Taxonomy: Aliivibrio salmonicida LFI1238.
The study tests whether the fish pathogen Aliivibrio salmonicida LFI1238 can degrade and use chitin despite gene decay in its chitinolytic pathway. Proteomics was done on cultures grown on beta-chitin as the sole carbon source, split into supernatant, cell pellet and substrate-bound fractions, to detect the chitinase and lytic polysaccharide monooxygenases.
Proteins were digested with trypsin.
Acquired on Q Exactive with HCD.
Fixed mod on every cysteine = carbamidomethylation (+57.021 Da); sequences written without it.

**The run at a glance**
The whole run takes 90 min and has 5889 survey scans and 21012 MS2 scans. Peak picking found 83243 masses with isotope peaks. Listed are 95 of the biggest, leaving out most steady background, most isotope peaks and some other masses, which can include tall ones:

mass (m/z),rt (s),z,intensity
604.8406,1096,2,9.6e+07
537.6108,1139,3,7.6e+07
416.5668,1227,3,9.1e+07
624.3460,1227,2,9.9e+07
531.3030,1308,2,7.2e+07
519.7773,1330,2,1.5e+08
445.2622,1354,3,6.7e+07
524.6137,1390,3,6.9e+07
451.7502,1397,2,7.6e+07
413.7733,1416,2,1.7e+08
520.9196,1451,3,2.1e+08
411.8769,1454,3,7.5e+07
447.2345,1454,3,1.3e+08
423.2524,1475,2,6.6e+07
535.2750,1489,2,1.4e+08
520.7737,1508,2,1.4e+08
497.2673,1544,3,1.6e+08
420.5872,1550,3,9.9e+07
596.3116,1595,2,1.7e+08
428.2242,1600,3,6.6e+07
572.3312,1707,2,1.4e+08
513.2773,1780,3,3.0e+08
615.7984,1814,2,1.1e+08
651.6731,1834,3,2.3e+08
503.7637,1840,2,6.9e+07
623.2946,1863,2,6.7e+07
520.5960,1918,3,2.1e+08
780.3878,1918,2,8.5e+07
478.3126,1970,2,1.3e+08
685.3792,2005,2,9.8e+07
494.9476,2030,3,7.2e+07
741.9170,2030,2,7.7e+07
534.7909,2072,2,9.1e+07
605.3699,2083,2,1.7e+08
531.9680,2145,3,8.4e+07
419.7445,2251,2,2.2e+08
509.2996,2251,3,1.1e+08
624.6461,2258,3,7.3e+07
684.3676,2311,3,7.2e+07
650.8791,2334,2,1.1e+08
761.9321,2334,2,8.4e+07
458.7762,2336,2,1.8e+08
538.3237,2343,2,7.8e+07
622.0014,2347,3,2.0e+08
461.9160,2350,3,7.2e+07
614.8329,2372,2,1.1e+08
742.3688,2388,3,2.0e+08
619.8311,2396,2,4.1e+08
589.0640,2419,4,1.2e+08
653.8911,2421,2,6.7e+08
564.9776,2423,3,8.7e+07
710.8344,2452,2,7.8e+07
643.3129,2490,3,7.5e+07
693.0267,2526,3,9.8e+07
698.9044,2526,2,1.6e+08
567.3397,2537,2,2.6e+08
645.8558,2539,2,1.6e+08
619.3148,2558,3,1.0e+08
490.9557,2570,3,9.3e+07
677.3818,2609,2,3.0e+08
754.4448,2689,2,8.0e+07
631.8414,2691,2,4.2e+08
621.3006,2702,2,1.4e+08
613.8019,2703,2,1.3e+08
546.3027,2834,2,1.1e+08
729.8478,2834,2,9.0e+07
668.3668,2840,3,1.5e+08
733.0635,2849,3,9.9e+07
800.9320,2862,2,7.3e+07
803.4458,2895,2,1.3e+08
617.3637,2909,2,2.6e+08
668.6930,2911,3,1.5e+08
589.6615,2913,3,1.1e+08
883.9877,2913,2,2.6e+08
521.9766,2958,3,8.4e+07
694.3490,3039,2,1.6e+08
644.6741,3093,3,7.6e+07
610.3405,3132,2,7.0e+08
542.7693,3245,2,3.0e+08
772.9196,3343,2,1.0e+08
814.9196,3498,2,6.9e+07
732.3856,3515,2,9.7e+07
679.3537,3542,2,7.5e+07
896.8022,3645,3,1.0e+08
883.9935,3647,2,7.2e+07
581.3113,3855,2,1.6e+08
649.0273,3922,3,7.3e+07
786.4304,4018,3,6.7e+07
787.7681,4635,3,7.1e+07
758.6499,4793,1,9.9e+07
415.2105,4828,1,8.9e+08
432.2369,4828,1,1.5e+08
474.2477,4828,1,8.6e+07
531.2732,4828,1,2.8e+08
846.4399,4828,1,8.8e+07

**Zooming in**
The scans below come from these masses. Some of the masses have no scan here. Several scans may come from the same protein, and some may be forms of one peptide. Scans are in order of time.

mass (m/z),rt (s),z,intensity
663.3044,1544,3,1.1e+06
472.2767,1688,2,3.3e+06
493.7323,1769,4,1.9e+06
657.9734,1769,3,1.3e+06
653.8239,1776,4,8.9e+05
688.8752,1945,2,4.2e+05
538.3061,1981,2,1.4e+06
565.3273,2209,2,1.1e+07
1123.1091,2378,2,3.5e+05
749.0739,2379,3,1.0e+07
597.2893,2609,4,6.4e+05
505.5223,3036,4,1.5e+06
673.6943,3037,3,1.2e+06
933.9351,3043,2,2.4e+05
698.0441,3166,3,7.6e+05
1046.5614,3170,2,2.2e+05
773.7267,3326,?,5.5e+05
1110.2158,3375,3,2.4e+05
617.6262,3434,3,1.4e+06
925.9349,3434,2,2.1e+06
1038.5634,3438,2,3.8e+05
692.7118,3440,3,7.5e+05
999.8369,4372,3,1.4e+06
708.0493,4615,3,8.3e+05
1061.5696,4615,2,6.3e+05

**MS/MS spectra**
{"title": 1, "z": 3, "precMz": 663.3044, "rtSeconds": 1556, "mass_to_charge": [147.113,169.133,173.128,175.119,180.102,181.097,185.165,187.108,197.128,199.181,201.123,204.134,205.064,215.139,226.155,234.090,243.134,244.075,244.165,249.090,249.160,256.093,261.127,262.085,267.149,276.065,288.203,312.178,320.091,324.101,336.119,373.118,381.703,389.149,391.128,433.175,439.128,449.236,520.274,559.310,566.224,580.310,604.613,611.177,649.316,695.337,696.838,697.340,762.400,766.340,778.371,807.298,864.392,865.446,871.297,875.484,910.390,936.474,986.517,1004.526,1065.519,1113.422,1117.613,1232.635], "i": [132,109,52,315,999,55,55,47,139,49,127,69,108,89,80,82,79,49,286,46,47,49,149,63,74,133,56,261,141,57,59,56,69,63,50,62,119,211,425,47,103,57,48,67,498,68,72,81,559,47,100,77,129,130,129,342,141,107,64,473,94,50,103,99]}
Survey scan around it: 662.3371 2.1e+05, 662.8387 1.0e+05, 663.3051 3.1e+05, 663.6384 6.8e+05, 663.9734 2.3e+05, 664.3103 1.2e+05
What it could be:
#1 IM[+15.9949]GDYCDIEIIEAHHR: 0.99
Ion assignments: y6 (762.400) | y5 (649.316) | y8 (1004.526) | y4 (520.274) | y7 (875.484) | y1 (175.119) | y2 (312.178) | y3 (449.236) | b2 (261.127) | int(M[+15.9949]GD) (320.091) | b2-CH4SO (197.128) | int(CD) (276.065) | b7 (871.297) | y14 2+ (864.392) | int(DYC) (439.128) | int(M[+15.9949]G) (205.064) | y9 (1117.613) | y12 2+ (778.371) | y10 (1232.635) | int(IE-CO) (215.139) | y11 2+ iso1 (697.340) | int(IE) (243.134) | b7-CH4SO (807.298) | y11 2+ (696.838) | y6 2+ (381.703) | y8-H2O (986.517) | int(CDI) (389.149) | b4 (433.175) | int(GDY) (336.119) | int(YC) (324.101) | b9 (1113.422) | y9 2+ (559.310)

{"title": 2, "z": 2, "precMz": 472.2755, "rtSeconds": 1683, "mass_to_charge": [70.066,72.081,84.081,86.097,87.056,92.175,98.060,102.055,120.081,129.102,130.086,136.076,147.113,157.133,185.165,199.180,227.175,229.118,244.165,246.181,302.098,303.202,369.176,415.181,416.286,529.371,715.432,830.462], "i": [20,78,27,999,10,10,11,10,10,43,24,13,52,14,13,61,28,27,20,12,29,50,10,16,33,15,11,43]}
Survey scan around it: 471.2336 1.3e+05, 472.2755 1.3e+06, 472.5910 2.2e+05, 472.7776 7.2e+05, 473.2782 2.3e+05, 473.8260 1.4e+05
What it could be:
#1 LDIGLVEGK: 0.90
Ion assignments: Imm-L/I (86.097) | Imm-V (72.081) | y1 (147.113) | y1-H2O (129.102) | y8 (830.462) | b2 (229.118) | Imm-K-NH3 (84.081) | y1-NH3 (130.086) | y7 (715.432) | Imm-E (102.055)

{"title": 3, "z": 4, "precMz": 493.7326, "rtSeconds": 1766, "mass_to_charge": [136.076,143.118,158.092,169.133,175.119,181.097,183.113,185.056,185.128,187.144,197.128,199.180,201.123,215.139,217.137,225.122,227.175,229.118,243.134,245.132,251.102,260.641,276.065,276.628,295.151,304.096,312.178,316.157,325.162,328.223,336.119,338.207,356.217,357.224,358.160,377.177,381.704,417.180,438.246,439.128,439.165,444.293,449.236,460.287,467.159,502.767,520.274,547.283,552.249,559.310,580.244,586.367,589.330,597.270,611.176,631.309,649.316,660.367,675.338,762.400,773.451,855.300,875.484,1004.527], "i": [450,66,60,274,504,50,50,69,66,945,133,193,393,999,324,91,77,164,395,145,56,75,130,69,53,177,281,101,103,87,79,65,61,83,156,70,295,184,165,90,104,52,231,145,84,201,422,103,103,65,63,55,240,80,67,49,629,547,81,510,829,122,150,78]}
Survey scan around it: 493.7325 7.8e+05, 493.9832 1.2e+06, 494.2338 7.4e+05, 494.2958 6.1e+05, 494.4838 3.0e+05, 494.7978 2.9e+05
Against scan 1, this peptide measures about 15.99 Da lighter. The peaks in common include scan 1's y3, y4, y5, y6, y6 2+, y7, y8 and y9 2+. Moved by the same mass: that scan's b2 to 245.132, b4 to 417.180, b7 to 855.300.
What it could be:
#1 IMGDYCDIEIIEAHHR: 0.99
Ion assignments: int(IE-CO) (215.139) | y5 (649.316) | y6 (762.400) | y1 (175.119) | Imm-Y (136.076) | y4 (520.274) | int(IE) (243.134) | int(DI-CO) (201.123) | a2 (217.137) | y6 2+ (381.704) | y2 (312.178) | y3 (449.236) | y8 2+ (502.767) | int(II-CO) (199.180) | b4 (417.180) | int(MGD) (304.096) | y7 2+ (438.246) | int(DI) (229.118) | int(DIE) (358.160) | y7 (875.484) | b2 (245.132) | int(CD) (276.065) | b7 (855.300) | a5 (552.249) | y5 2+ (325.162) | y5-H2O 2+ (316.157) | y3 2+ (225.122) | int(DYC) (439.128) | int(MGDY) (467.159) | int(GDY) (336.119) | y8 (1004.527) | int(II) (227.175) | y4 2+ (260.641) | y9 2+ (559.310) | int(IEI-H2O) (338.207) | b5 (580.244) | int(IEI) (356.217) | y1-NH3 (158.092) | y2-NH3 (295.151) | y5-H2O (631.309)

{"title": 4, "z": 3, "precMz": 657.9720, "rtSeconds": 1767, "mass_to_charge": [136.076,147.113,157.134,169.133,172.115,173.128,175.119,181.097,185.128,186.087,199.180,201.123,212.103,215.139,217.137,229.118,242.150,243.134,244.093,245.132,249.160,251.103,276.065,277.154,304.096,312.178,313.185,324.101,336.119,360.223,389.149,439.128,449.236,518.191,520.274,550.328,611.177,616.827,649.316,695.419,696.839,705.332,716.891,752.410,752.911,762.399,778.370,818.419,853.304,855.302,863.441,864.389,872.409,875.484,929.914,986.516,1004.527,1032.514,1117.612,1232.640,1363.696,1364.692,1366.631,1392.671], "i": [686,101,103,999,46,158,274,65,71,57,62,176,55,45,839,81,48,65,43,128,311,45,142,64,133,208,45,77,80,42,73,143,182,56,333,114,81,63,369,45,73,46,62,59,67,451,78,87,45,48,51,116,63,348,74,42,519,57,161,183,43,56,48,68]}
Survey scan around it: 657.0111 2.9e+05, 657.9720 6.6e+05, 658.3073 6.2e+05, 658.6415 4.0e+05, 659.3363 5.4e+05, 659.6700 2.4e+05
The same neutral mass as scan 3, in a different charge state and at about the same time. Recurring here: scan 3's y1, y2, y3, y4, y5, y6, y7 and y8.
What it could be:
#1 IMGDYCDIEIIEAHHR: 0.99
Ion assignments: a2 (217.137) | Imm-Y (136.076) | y8 (1004.527) | y6 (762.399) | y5 (649.316) | y7 (875.484) | y4 (520.274) | y1 (175.119) | y2 (312.178) | y10 (1232.640) | y3 (449.236) | int(DI-CO) (201.123) | y9 (1117.612) | int(DYC) (439.128) | int(CD) (276.065) | int(MGD) (304.096) | b2 (245.132) | y14 2+ (864.389) | int(DI) (229.118) | int(GDY) (336.119) | y12 2+ (778.370) | int(YC) (324.101) | y15 2+ (929.914) | y11 2+ (696.839) | int(CDI) (389.149) | y11 (1392.671) | int(IE) (243.134) | y10 2+ (616.827) | int(CDIE) (518.191) | b7 (855.302) | int(IE-CO) (215.139) | y8-H2O (986.516)

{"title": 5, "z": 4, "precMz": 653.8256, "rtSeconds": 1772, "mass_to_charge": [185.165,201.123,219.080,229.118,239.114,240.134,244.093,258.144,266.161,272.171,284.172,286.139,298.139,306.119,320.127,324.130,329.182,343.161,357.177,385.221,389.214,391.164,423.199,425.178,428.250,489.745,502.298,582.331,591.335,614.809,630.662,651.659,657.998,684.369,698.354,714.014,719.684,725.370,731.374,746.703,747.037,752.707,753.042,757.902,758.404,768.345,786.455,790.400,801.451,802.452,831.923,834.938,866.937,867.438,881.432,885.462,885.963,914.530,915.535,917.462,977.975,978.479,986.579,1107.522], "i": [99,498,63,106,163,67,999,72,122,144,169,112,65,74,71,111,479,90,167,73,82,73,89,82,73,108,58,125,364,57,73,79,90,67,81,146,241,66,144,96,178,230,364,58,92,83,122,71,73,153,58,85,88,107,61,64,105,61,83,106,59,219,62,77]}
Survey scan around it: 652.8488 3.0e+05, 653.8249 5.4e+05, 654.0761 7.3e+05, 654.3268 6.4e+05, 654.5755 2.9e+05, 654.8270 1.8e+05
What it could be:
#1 AGDIVGEHTAM[+15.9949]FADIGERVEITHK: 0.90
Ion assignments: b3 (244.093) | a4 (329.182) | y10 2+ (591.335) | y20 3+ iso1 (753.042) | y19 3+ (719.684) | y20 3+ (752.707) | y2 (284.172) | b4 (357.177) | y10-H2O 2+ (582.331) | y2-H2O (266.161) | int(GDI) (286.139) | int(GEH) (324.130) | y15 2+ iso1 (867.438) | y16 2+ (917.462) | y16-CH4SO 2+ iso1 (885.963) | y13 2+ iso1 (758.404) | int(VGEH) (423.199) | y15 2+ (866.937) | y15-CH4SO 2+ (834.938) | int(GEHT) (425.178) | int(GEH-H2O) (306.119) | y3 (385.221) | y21 3+ (790.400) | int(TAM[+15.9949]) (320.127) | y12 2+ (684.369) | y16-CH4SO 2+ (885.462) | y13 2+ (757.902)

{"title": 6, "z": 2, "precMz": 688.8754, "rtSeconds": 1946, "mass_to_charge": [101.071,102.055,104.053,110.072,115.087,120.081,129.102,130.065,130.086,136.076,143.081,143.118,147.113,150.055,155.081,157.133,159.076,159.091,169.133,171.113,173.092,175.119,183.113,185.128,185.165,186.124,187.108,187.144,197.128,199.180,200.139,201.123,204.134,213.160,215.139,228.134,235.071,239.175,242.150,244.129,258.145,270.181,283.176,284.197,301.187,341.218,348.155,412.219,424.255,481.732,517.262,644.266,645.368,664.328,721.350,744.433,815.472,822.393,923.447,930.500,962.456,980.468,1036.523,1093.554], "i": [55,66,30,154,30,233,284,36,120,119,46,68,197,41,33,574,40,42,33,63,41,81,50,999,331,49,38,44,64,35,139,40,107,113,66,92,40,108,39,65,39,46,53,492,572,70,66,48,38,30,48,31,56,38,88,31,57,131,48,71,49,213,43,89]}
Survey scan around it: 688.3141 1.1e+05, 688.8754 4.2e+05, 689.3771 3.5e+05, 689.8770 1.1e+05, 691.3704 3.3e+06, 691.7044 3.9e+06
What it could be:
#1 AIVIGTTGFSEPGK: 0.99
Ion assignments: b2 (185.128) | a2 (157.133) | y3 (301.187) | b3 (284.197) | int(IV-CO) (185.165) | y1-H2O (129.102) | Imm-F (120.081) | y10 (980.468) | y1 (147.113) | y8 (822.393) | y1-NH3 (130.086) | int(IV) (213.160) | y2 (204.134) | y11 (1093.554) | y7 (721.350) | int(IG-CO) (143.118) | Imm-E (102.055) | int(IG) (171.113) | y3-H2O (283.176) | y10-H2O (962.456) | y2-H2O (186.124) | y9 (923.447) | y4-H2O (412.219) | y5 (517.262) | int(VIG) (270.181) | int(GT) (159.076) | y6 (664.328) | y2-NH3 (187.108) | int(PG) (155.081) | y10-H2O 2+ (481.732)

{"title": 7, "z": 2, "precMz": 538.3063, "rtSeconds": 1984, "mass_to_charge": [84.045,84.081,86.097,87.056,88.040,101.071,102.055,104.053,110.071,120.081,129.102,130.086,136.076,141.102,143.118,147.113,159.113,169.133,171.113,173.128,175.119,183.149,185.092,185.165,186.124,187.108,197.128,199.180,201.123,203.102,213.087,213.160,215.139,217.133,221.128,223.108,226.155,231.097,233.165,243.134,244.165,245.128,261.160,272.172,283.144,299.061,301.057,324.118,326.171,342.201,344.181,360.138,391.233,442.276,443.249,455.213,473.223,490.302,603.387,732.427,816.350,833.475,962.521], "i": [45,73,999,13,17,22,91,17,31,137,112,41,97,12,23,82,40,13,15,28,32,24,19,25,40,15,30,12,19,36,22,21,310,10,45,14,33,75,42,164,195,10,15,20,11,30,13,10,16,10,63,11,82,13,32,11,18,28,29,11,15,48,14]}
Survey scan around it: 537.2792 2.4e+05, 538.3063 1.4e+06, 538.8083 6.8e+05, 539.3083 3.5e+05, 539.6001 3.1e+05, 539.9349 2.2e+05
What it could be:
#1 IETEIVFPK: 0.99
Ion assignments: Imm-L/I (86.097) | a2 (215.139) | y2 (244.165) | b2 (243.134) | Imm-F (120.081) | y1-H2O (129.102) | Imm-E (102.055) | y3 (391.233) | y1 (147.113) | int(ET) (231.097) | Imm-K-NH3 (84.081) | b3 (344.181) | y7 (833.475) | Imm-E-H2O (84.045) | y1-NH3 (130.086) | int(ET-CO) (203.102) | y2-H2O (226.155) | int(TEIV) (443.249) | y5 (603.387) | y4 (490.302) | int(IV-CO) (185.165) | int(ET-H2O) (213.087) | int(IV) (213.160) | b4 (473.223) | b3-H2O (326.171) | y8 (962.521) | y6 (732.427) | int(ETE) (360.138) | b4-H2O (455.213) | int(FP-CO) (217.133) | int(FP) (245.128) | int(EIV) (342.201)

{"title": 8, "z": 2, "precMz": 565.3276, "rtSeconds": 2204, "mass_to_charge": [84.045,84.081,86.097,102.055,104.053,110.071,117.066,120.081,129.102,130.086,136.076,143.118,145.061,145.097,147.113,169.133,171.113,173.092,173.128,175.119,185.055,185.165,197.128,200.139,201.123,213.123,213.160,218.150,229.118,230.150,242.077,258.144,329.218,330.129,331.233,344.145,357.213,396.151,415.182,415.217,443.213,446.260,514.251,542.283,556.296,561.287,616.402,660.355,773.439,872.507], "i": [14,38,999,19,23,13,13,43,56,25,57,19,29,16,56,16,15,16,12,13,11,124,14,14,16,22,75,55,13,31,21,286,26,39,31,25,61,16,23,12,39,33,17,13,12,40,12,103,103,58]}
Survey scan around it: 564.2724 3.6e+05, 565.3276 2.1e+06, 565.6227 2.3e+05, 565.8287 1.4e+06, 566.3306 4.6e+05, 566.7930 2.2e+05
What it could be:
#1 SGIVIVDDLAK: 0.99
Ion assignments: Imm-L/I (86.097) | b3 (258.144) | int(IV-CO) (185.165) | y6 (660.355) | y7 (773.439) | int(IV) (213.160) | b4 (357.213) | y8 (872.507) | y1 (147.113) | y1-H2O (129.102) | y2 (218.150) | y5 (561.287) | int(IVDD) (443.213) | int(VDD) (330.129) | Imm-K-NH3 (84.081) | y4 (446.260) | y3 (331.233) | a3 (230.150) | b2 (145.061) | a4 (329.218) | y1-NH3 (130.086) | int(DDL) (344.145) | int(DDLA) (415.182) | int(GI-CO) (143.118) | y2-NH3 (201.123) | int(GI) (171.113) | y2-H2O (200.139) | a2 (117.066) | int(DL) (229.118)

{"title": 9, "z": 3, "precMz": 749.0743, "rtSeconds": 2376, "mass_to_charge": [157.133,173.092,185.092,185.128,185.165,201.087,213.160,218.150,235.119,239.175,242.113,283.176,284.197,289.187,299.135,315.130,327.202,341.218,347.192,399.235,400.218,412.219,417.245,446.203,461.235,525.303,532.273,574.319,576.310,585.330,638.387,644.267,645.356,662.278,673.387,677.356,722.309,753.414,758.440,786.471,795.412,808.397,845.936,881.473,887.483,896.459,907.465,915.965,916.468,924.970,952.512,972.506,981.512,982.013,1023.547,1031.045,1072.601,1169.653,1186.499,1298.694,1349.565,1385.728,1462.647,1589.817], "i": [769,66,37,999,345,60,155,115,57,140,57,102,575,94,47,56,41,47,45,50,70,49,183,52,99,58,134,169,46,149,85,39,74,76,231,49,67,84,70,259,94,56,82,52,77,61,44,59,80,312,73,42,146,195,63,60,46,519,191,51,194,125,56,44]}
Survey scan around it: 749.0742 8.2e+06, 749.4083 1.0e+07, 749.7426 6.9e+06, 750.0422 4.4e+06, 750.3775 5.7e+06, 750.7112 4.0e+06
Compared with scan 6, this peptide measures about 868.46 Da heavier. The peaks in common include scan 6's b2 and b3. Moved by the same mass: scan 6's y2 to 1072.601 (y10 here), y3 to 1169.653 (y11 here), y5 to 1385.728 (y13 here), y7 to 1589.817 (y15 here).
What it could be:
#1 AIVIGTTGFSEPGKELIDQAAK: 0.99
Ion assignments: b2 (185.128) | a2 (157.133) | b3 (284.197) | y11 (1169.653) | int(IV-CO) (185.165) | y18 2+ (924.970) | y19 2+ iso1 (982.013) | y4 (417.245) | int(IV) (213.160) | y11 2+ (585.330) | y19 2+ (981.512) | y5 (532.273) | y13 (1385.728) | y2 (218.150) | int(PGK) (283.176) | y3 (289.187) | y15 2+ (795.412) | b7-H2O (638.387) | y16 2+ (845.936) | y18-H2O 2+ iso1 (916.468) | y8 (887.483) | y6 (645.356) | y4-NH3 (400.218) | y7 (758.440) | y17 2+ (896.459) | y20 2+ (1031.045) | y18-H2O 2+ (915.965) | int(PGKEL) (525.303) | int(DQA) (315.130) | y12 (1298.694) | y4-H2O (399.235) | int(EPGK) (412.219) | y10 (1072.601) | y15 (1589.817) | y19-H2O 2+ (972.506)

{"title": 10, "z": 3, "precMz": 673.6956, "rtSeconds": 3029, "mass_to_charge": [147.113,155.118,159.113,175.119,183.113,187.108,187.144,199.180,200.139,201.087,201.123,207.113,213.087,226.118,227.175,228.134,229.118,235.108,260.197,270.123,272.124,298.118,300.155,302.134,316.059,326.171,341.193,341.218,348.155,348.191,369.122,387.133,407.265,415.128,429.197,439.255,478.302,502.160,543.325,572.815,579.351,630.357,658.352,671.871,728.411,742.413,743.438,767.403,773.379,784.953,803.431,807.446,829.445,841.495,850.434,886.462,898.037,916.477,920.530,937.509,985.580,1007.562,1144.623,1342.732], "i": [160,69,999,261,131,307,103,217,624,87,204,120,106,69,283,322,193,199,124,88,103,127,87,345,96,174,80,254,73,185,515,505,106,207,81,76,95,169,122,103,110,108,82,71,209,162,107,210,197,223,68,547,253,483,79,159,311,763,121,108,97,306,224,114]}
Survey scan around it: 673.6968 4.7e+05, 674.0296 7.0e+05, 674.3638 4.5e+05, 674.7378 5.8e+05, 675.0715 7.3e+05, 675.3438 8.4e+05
What it could be:
#1 SVDLAEFIHSIPAHVLDR: 0.90
Ion assignments: a2 (159.113) | y7 (807.446) | b3 (302.134) | b2 (187.108) | y9 (1007.562) | y1 (175.119) | y10 (1144.623) | y8 (920.530) | y10 2+ (572.815) | int(DLA) (300.155) | int(DLAE) (429.197) | int(AEF) (348.155)

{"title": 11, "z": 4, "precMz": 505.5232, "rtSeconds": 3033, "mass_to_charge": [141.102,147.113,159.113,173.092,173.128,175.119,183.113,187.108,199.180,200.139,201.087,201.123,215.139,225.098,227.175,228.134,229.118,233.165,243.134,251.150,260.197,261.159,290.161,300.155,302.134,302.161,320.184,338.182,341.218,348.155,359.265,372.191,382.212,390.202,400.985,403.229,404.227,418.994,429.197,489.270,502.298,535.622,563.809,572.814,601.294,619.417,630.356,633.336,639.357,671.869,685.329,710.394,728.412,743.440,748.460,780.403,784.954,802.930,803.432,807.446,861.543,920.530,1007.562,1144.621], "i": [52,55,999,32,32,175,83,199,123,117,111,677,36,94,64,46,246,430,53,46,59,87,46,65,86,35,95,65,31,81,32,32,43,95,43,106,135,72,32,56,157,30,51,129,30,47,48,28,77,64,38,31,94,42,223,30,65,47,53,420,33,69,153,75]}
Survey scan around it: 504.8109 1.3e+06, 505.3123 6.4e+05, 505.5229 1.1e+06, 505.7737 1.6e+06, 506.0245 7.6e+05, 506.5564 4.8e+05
Same neutral mass as scan 10, at another charge and at about the same time. Recurring here: that scan's b2, b3, y1, y7, y8, y9, y10 and y10 2+.
What it could be:
#1 SVDLAEFIHSIPAHVLDR: 0.99
Ion assignments: a2 (159.113) | int(SI) (201.123) | y7 (807.446) | int(DL) (229.118) | b2 (187.108) | y1 (175.119) | y4 (502.298) | y9 (1007.562) | y7 2+ (404.227) | y10 2+ (572.814) | int(AE) (201.087) | y3 (403.229) | y5 2+ (320.184) | int(HS) (225.098) | b3 (302.134) | int(SI-H2O) (183.113) | int(AEF) (348.155) | y5 (639.357) | y10 (1144.621) | y8 (920.530) | int(DLA) (300.155) | int(IHS) (338.182) | y14 2+ iso1 (803.432) | y10-H2O 2+ (563.809) | y14 2+ (802.930) | int(IH) (251.150) | y10 3+ (382.212) | int(SI-CO) (173.128) | int(DLAE) (429.197) | int(AE-CO) (173.092) | y6 (710.394) | y14 3+ (535.622) | int(PAHVLD) (633.336)
Likely interfering peptide: FIEIFVLK, 2+, precursor 504.81. Ions: y1 (147.113) | y2 (260.197) | b2 (261.159) | y3 (359.265) | b3 (390.202) | y5 (619.417) | y6 (748.460) | y7 (861.543)

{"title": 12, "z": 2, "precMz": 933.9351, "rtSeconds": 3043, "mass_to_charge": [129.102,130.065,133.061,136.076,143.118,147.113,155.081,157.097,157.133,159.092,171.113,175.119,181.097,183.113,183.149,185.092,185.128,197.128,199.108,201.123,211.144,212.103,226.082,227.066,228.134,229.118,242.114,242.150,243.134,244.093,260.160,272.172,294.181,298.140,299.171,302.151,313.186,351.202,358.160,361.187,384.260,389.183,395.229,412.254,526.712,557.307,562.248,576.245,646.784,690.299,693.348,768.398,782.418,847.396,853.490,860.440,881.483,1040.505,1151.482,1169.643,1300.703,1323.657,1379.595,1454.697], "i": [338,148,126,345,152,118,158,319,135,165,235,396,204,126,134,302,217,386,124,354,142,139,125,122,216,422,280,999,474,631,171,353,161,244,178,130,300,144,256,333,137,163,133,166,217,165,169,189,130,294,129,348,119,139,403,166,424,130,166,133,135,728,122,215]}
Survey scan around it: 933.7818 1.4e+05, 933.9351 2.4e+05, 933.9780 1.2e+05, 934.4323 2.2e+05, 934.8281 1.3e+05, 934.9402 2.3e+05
What it could be:
#1 SPGFYTM[+15.9949]HDVLDLDQI: 0.90
Ion assignments: y2-H2O (242.150) | y2-NH3 (243.134) | Imm-Y (136.076) | a4 (361.187) | a2 (157.097) | b2 (185.092) | b12 2+ (690.299) | b3 (242.114) | y3-NH3 (358.160) | b9 2+ (526.712) | b10 2+ (576.245) | y2 (260.160) | b10 (1151.482) | b4 (389.183) | int(PGF) (302.151) | b12 (1379.595)

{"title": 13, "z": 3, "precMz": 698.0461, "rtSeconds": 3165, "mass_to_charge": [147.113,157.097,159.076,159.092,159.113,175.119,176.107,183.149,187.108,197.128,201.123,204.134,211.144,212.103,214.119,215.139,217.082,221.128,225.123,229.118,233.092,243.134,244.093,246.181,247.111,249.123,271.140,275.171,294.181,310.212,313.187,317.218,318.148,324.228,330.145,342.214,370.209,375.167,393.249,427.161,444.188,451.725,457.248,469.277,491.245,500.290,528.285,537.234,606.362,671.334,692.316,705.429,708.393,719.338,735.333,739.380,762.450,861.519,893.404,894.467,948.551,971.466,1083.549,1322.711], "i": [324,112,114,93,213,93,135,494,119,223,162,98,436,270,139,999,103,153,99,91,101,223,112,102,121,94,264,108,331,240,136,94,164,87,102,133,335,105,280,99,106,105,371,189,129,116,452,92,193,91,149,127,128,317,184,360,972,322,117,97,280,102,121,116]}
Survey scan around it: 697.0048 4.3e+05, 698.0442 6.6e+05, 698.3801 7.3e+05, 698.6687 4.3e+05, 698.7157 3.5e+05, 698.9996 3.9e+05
What it could be:
#1 EIPIVM[+15.9949]APNYSVGVNVVFK: 0.99
Ion assignments: a2 (215.139) | y7 (762.450) | int(PIVM[+15.9949]A) (528.285) | int(PIVM[+15.9949]) (457.248) | int(VGVN) (370.209) | y2 (294.181) | y1 (147.113) | y8 (861.519) | y3 (393.249) | y9 (948.551) | int(GVN) (271.140) | int(PIV) (310.212) | b2 (243.134) | y3 2+ (197.128) | y5 (606.362) | int(VM[+15.9949]A) (318.148) | int(VNV) (313.187) | y6 (705.429) | y12 (1322.711) | int(PNY) (375.167) | b2-H2O (225.123) | int(IPI) (324.228)

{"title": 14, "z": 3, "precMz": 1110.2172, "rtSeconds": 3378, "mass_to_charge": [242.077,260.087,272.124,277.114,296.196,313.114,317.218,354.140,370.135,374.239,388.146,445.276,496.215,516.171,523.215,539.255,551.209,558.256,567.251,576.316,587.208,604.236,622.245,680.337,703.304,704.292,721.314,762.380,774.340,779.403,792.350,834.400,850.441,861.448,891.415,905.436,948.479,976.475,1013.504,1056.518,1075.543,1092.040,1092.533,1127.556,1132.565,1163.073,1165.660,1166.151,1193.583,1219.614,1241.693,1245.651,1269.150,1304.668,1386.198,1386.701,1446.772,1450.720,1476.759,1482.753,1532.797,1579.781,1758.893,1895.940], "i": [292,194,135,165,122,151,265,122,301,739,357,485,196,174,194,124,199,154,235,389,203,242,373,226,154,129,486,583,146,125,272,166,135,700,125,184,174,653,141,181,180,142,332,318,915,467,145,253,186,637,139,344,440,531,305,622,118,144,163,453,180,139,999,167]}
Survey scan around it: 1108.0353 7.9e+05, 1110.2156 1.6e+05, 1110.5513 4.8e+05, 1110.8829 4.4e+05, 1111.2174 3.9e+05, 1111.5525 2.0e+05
What it could be:
#1 AVN[+0.9840]GSQYAVLAAASEHPESSLIGVDVGEMAGLGK: 0.80
#2 AVNGSQ[+0.9840]YAVLAAASEHPESSLIGVDVGEMAGLGK: 0.15
Same sequence; the site is what is uncertain.
Ion assignments for the leading candidate: y18 (1758.893) | y12 (1132.565) | y4 (374.239) | y9 (861.448) | y10 (976.475) | y25 2+ (1219.614) | y28 2+ iso1 (1386.701) | y8 (762.380) | b7 (721.314) | y5 (445.276) | y24 2+ (1163.073) | y26 2+ (1269.150) | y6 (576.316) | int(N[+0.9840]GSQ) (388.146) | y13 (1245.651) | y22 2+ iso1 (1092.533) | b23 2+ (1127.556) | y28 2+ (1386.198) | int(N[+0.9840]GS-H2O) (242.077) | b8 (792.350) | y3 (317.218) | int(N[+0.9840]GS) (260.087) | y21 2+ (1056.518) | b11 (1075.543) | y16 (1532.797) | y19 2+ (948.479) | y19 (1895.940) | b17 2+ (834.400) | b7-H2O (703.304) | b6 (558.256) | b8-H2O (774.340) | y22 2+ (1092.040) | y32 2+ (1579.781) | int(VN[+0.9840]G) (272.124) | b7-NH3 (704.292) | b9 (891.415) | int(SEH) (354.140)

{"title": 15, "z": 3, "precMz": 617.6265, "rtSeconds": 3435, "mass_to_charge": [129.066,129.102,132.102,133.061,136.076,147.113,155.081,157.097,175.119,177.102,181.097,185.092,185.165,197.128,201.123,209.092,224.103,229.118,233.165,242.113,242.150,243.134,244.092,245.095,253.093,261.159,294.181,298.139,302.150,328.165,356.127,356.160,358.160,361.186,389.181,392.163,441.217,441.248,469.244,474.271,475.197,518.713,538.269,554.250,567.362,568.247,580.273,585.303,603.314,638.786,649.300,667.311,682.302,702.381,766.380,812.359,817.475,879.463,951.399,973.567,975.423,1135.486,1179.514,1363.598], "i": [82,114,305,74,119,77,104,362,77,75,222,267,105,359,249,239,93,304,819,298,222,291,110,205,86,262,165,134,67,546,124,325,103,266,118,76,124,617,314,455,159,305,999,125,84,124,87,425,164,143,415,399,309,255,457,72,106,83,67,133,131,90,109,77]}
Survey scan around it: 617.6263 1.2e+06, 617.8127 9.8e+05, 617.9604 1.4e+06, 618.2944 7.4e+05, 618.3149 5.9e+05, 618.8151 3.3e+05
Against scan 12, the neutral mass is about 16.00 Da lighter. Recurring here: scan 12's b2, b3 and b4. Shifted by that mass, divided by the ion's charge: that scan's b9 2+ to 518.713, b10 to 1135.486, b10 2+ to 568.247, b12 to 1363.598, b12 2+ to 682.302.
What it could be:
#1 SPGFYTMHDVLDLDQI: 0.90
Ion assignments: a2 (157.097) | b12 2+ (682.302) | y1 (132.102) | b9 2+ (518.713) | b3 (242.113) | y2-NH3 (243.134) | b2 (185.092) | a4 (361.186) | y2-H2O (242.150) | b10 2+ (568.247) | Imm-Y (136.076) | b4 (389.181) | y3-NH3 (358.160) | b3-H2O (224.103) | b10 (1135.486) | b12 (1363.598) | int(PGF) (302.150)

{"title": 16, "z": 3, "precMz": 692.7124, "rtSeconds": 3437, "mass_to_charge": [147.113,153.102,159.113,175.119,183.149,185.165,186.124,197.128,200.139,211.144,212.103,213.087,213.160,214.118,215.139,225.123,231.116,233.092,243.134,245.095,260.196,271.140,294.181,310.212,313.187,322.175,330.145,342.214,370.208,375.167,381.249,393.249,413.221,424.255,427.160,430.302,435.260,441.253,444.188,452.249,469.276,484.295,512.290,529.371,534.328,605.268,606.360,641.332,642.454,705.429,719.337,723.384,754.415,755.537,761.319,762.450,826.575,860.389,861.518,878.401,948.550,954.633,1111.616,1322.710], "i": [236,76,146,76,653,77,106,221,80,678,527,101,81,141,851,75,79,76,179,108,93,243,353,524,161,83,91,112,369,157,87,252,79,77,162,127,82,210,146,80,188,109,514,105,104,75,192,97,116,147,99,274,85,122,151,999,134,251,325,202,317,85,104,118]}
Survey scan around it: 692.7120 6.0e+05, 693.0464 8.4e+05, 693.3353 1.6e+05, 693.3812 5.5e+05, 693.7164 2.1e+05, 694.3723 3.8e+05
Compared with scan 13, this peptide measures about 16.00 Da lighter. The peaks in common include that scan's y3, y3 2+, y5, y6, y7, y8, y9 and y12.
What it could be:
#1 EIPIVMAPNYSVGVNVVFK: 0.99
Ion assignments: y7 (762.450) | a2 (215.139) | int(PIV) (310.212) | int(PIVMA) (512.290) | int(VGVN) (370.208) | y2 (294.181) | y8 (861.518) | y9 (948.550) | y3 (393.249) | int(GVN) (271.140) | y1 (147.113) | y3 2+ (197.128) | int(PIVM) (441.253) | y5 (606.360) | b2 (243.134) | int(VNV) (313.187) | int(PNY) (375.167) | y6 (705.429) | y12 (1322.710) | y10 (1111.616) | b5-H2O (534.328) | b7 (754.415) | b3-H2O (322.175) | b4-H2O (435.260) | b2-H2O (225.123)

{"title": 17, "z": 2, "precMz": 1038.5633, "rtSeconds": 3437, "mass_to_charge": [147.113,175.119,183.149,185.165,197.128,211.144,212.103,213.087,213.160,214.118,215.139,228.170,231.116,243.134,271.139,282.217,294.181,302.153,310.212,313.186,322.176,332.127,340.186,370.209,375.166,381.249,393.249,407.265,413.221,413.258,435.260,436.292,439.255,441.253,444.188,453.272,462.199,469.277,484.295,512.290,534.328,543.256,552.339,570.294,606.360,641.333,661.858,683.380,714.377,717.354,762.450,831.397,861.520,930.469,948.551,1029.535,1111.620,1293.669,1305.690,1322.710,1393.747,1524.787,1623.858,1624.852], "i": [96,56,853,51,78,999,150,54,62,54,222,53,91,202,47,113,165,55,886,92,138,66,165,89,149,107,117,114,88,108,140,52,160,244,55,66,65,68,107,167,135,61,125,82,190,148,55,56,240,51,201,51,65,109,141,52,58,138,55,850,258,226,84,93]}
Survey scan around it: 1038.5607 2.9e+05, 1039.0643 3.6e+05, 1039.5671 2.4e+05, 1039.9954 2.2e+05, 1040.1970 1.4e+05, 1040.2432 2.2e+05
Same neutral mass as scan 16, at another charge and at about the same time. Recurring here: that scan's y2, y3, y5, y7, y8, y9, y10 and y12.
What it could be:
#1 EIPIVMAPNYSVGVNVVFK: 0.99
Ion assignments: int(PIV) (310.212) | y12 (1322.710) | y13 (1393.747) | int(PIVM) (441.253) | y14 (1524.787) | a2 (215.139) | b2 (243.134) | y7 (762.450) | y5 (606.360) | int(PIVMA) (512.290) | y2 (294.181) | b3 (340.186) | int(PNY) (375.166) | y9 (948.551) | b4-H2O (435.260) | b3-H2O (322.176) | b5-H2O (534.328) | b5 (552.339) | y3 (393.249) | y1 (147.113) | y15 iso1 (1624.852) | int(VNV) (313.186) | int(VGVN) (370.209) | y15 (1623.858) | b4 (453.272) | int(PNYS) (462.199) | y8 (861.520) | y10 (1111.620) | b6 (683.380) | y12-NH3 (1305.690) | int(VMA) (302.153) | y12 2+ (661.858) | int(GVN) (271.139)

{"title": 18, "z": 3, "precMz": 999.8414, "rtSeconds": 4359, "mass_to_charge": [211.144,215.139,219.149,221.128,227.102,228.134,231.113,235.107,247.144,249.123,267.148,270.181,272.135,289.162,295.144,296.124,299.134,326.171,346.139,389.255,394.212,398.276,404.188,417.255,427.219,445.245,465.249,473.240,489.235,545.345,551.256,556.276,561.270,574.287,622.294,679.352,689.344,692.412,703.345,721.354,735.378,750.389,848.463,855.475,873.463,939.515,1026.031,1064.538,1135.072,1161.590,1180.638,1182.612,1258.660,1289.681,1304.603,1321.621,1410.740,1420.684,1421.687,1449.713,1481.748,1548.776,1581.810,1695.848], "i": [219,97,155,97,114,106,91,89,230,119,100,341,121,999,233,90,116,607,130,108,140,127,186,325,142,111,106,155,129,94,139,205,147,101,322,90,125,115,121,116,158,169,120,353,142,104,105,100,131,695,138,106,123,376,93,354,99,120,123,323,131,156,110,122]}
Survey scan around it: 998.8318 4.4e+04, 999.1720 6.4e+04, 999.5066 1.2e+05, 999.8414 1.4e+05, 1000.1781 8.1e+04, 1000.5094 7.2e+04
What it could be: no confident match

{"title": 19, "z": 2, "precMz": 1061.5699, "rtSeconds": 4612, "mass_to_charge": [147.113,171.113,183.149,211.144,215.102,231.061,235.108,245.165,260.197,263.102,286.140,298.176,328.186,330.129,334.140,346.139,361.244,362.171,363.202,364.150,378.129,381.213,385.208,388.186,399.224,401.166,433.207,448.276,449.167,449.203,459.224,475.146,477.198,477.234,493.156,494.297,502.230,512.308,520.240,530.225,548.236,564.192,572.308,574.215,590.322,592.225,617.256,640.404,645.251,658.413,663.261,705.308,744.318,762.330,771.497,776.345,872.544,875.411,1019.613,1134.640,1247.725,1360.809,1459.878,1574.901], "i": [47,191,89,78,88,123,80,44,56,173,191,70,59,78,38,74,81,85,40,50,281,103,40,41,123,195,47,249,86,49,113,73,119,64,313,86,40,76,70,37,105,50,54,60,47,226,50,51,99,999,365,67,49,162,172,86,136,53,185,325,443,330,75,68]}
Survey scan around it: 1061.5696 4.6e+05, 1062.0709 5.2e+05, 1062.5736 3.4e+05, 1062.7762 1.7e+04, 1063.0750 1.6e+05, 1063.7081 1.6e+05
What it could be:
#1 AVDDFDVIIDFTLPISTLK: 0.99
Ion assignments: y6 (658.413) | y11 (1247.725) | b6 (663.261) | y12 (1360.809) | y10 (1134.640) | int(DDFD) (493.156) | int(DDF) (378.129) | y4 (448.276) | b4 (401.166) | b3 (286.140) | b2 (171.113) | y9 (1019.613) | int(DF) (263.102) | y7 (771.497) | b7 (762.330) | y8 (872.544) | int(DD) (231.061) | int(PIST) (399.224) | int(VDDF) (477.198) | b5 (548.236) | b6-H2O (645.251) | int(LP-CO) (183.149) | int(VD) (215.102) | int(FDV) (362.171) | y3 (361.244) | int(DF-CO) (235.108) | int(VDD) (330.129) | int(LP) (211.144) | int(PISTL) (512.308) | y13 (1459.878) | int(DFT-H2O) (346.139) | a5 (520.240) | int(PIS) (298.176) | y14 (1574.901) | int(IDFT) (477.234) | int(DVI) (328.186) | y2 (260.197) | b8 (875.411) | y6-H2O (640.404) | int(DFT) (364.150) | b7-H2O (744.318) | y1 (147.113) | b5-H2O (530.225)

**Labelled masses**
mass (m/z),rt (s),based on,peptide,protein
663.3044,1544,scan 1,IM[+15.9949]GDYCDIEIIEAHHR,dapB
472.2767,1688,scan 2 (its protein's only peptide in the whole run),LDIGLVEGK,"HTH-type transciptional regulator, LysR-family (B6EGE7) (rests on one peptide)"
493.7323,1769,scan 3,IMGDYCDIEIIEAHHR,dapB
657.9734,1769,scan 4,IMGDYCDIEIIEAHHR,dapB
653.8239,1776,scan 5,AGDIVGEHTAM[+15.9949]FADIGERVEITHK,dapB
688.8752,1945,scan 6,AIVIGTTGFSEPGK,dapB
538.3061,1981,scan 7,IETEIVFPK,Exported protein (B6EHZ0)
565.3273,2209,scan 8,SGIVIVDDLAK,dapB
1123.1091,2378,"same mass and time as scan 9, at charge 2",AIVIGTTGFSEPGKELIDQAAK,dapB
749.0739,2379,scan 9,AIVIGTTGFSEPGKELIDQAAK,dapB
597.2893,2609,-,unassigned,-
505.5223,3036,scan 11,SVDLAEFIHSIPAHVLDR,Exported protein (B6EHZ0)
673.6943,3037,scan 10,SVDLAEFIHSIPAHVLDR,Exported protein (B6EHZ0)
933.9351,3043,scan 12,SPGFYTM[+15.9949]HDVLDLDQI,dapB
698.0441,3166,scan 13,EIPIVM[+15.9949]APNYSVGVNVVFK,dapB
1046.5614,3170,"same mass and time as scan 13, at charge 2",EIPIVM[+15.9949]APNYSVGVNVVFK,dapB
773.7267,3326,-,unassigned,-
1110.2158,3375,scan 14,AVN[+0.9840]GSQYAVLAAASEHPESSLIGVDVGEMAGLGK (site uncertain),dapB
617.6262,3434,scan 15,SPGFYTMHDVLDLDQI,dapB
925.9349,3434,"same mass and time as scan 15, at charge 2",SPGFYTMHDVLDLDQI,dapB
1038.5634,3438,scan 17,EIPIVMAPNYSVGVNVVFK,dapB
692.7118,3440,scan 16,EIPIVMAPNYSVGVNVVFK,dapB
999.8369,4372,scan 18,unassigned,-
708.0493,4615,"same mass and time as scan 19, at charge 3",AVDDFDVIIDFTLPISTLK,dapB
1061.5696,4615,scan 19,AVDDFDVIIDFTLPISTLK,dapB

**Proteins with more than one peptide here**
- Scans 1, 3, 4, 5, 6, 8, 9, 12, 13, 14, 15, 16, 17 and 19: 9 peptides of 4-hydroxy-tetrahydrodipicolinate reductase (dapB, B6ENC8). These scans cover residues 20-83, 94-134, 142-157, 209-232 and 254-269 of its 269 residues.
- Scans 7, 10 and 11: 2 peptides of Exported protein (VSAL_I0884, B6EHZ0). These scans cover residues 34-42 and 109-126 of its 137 residues.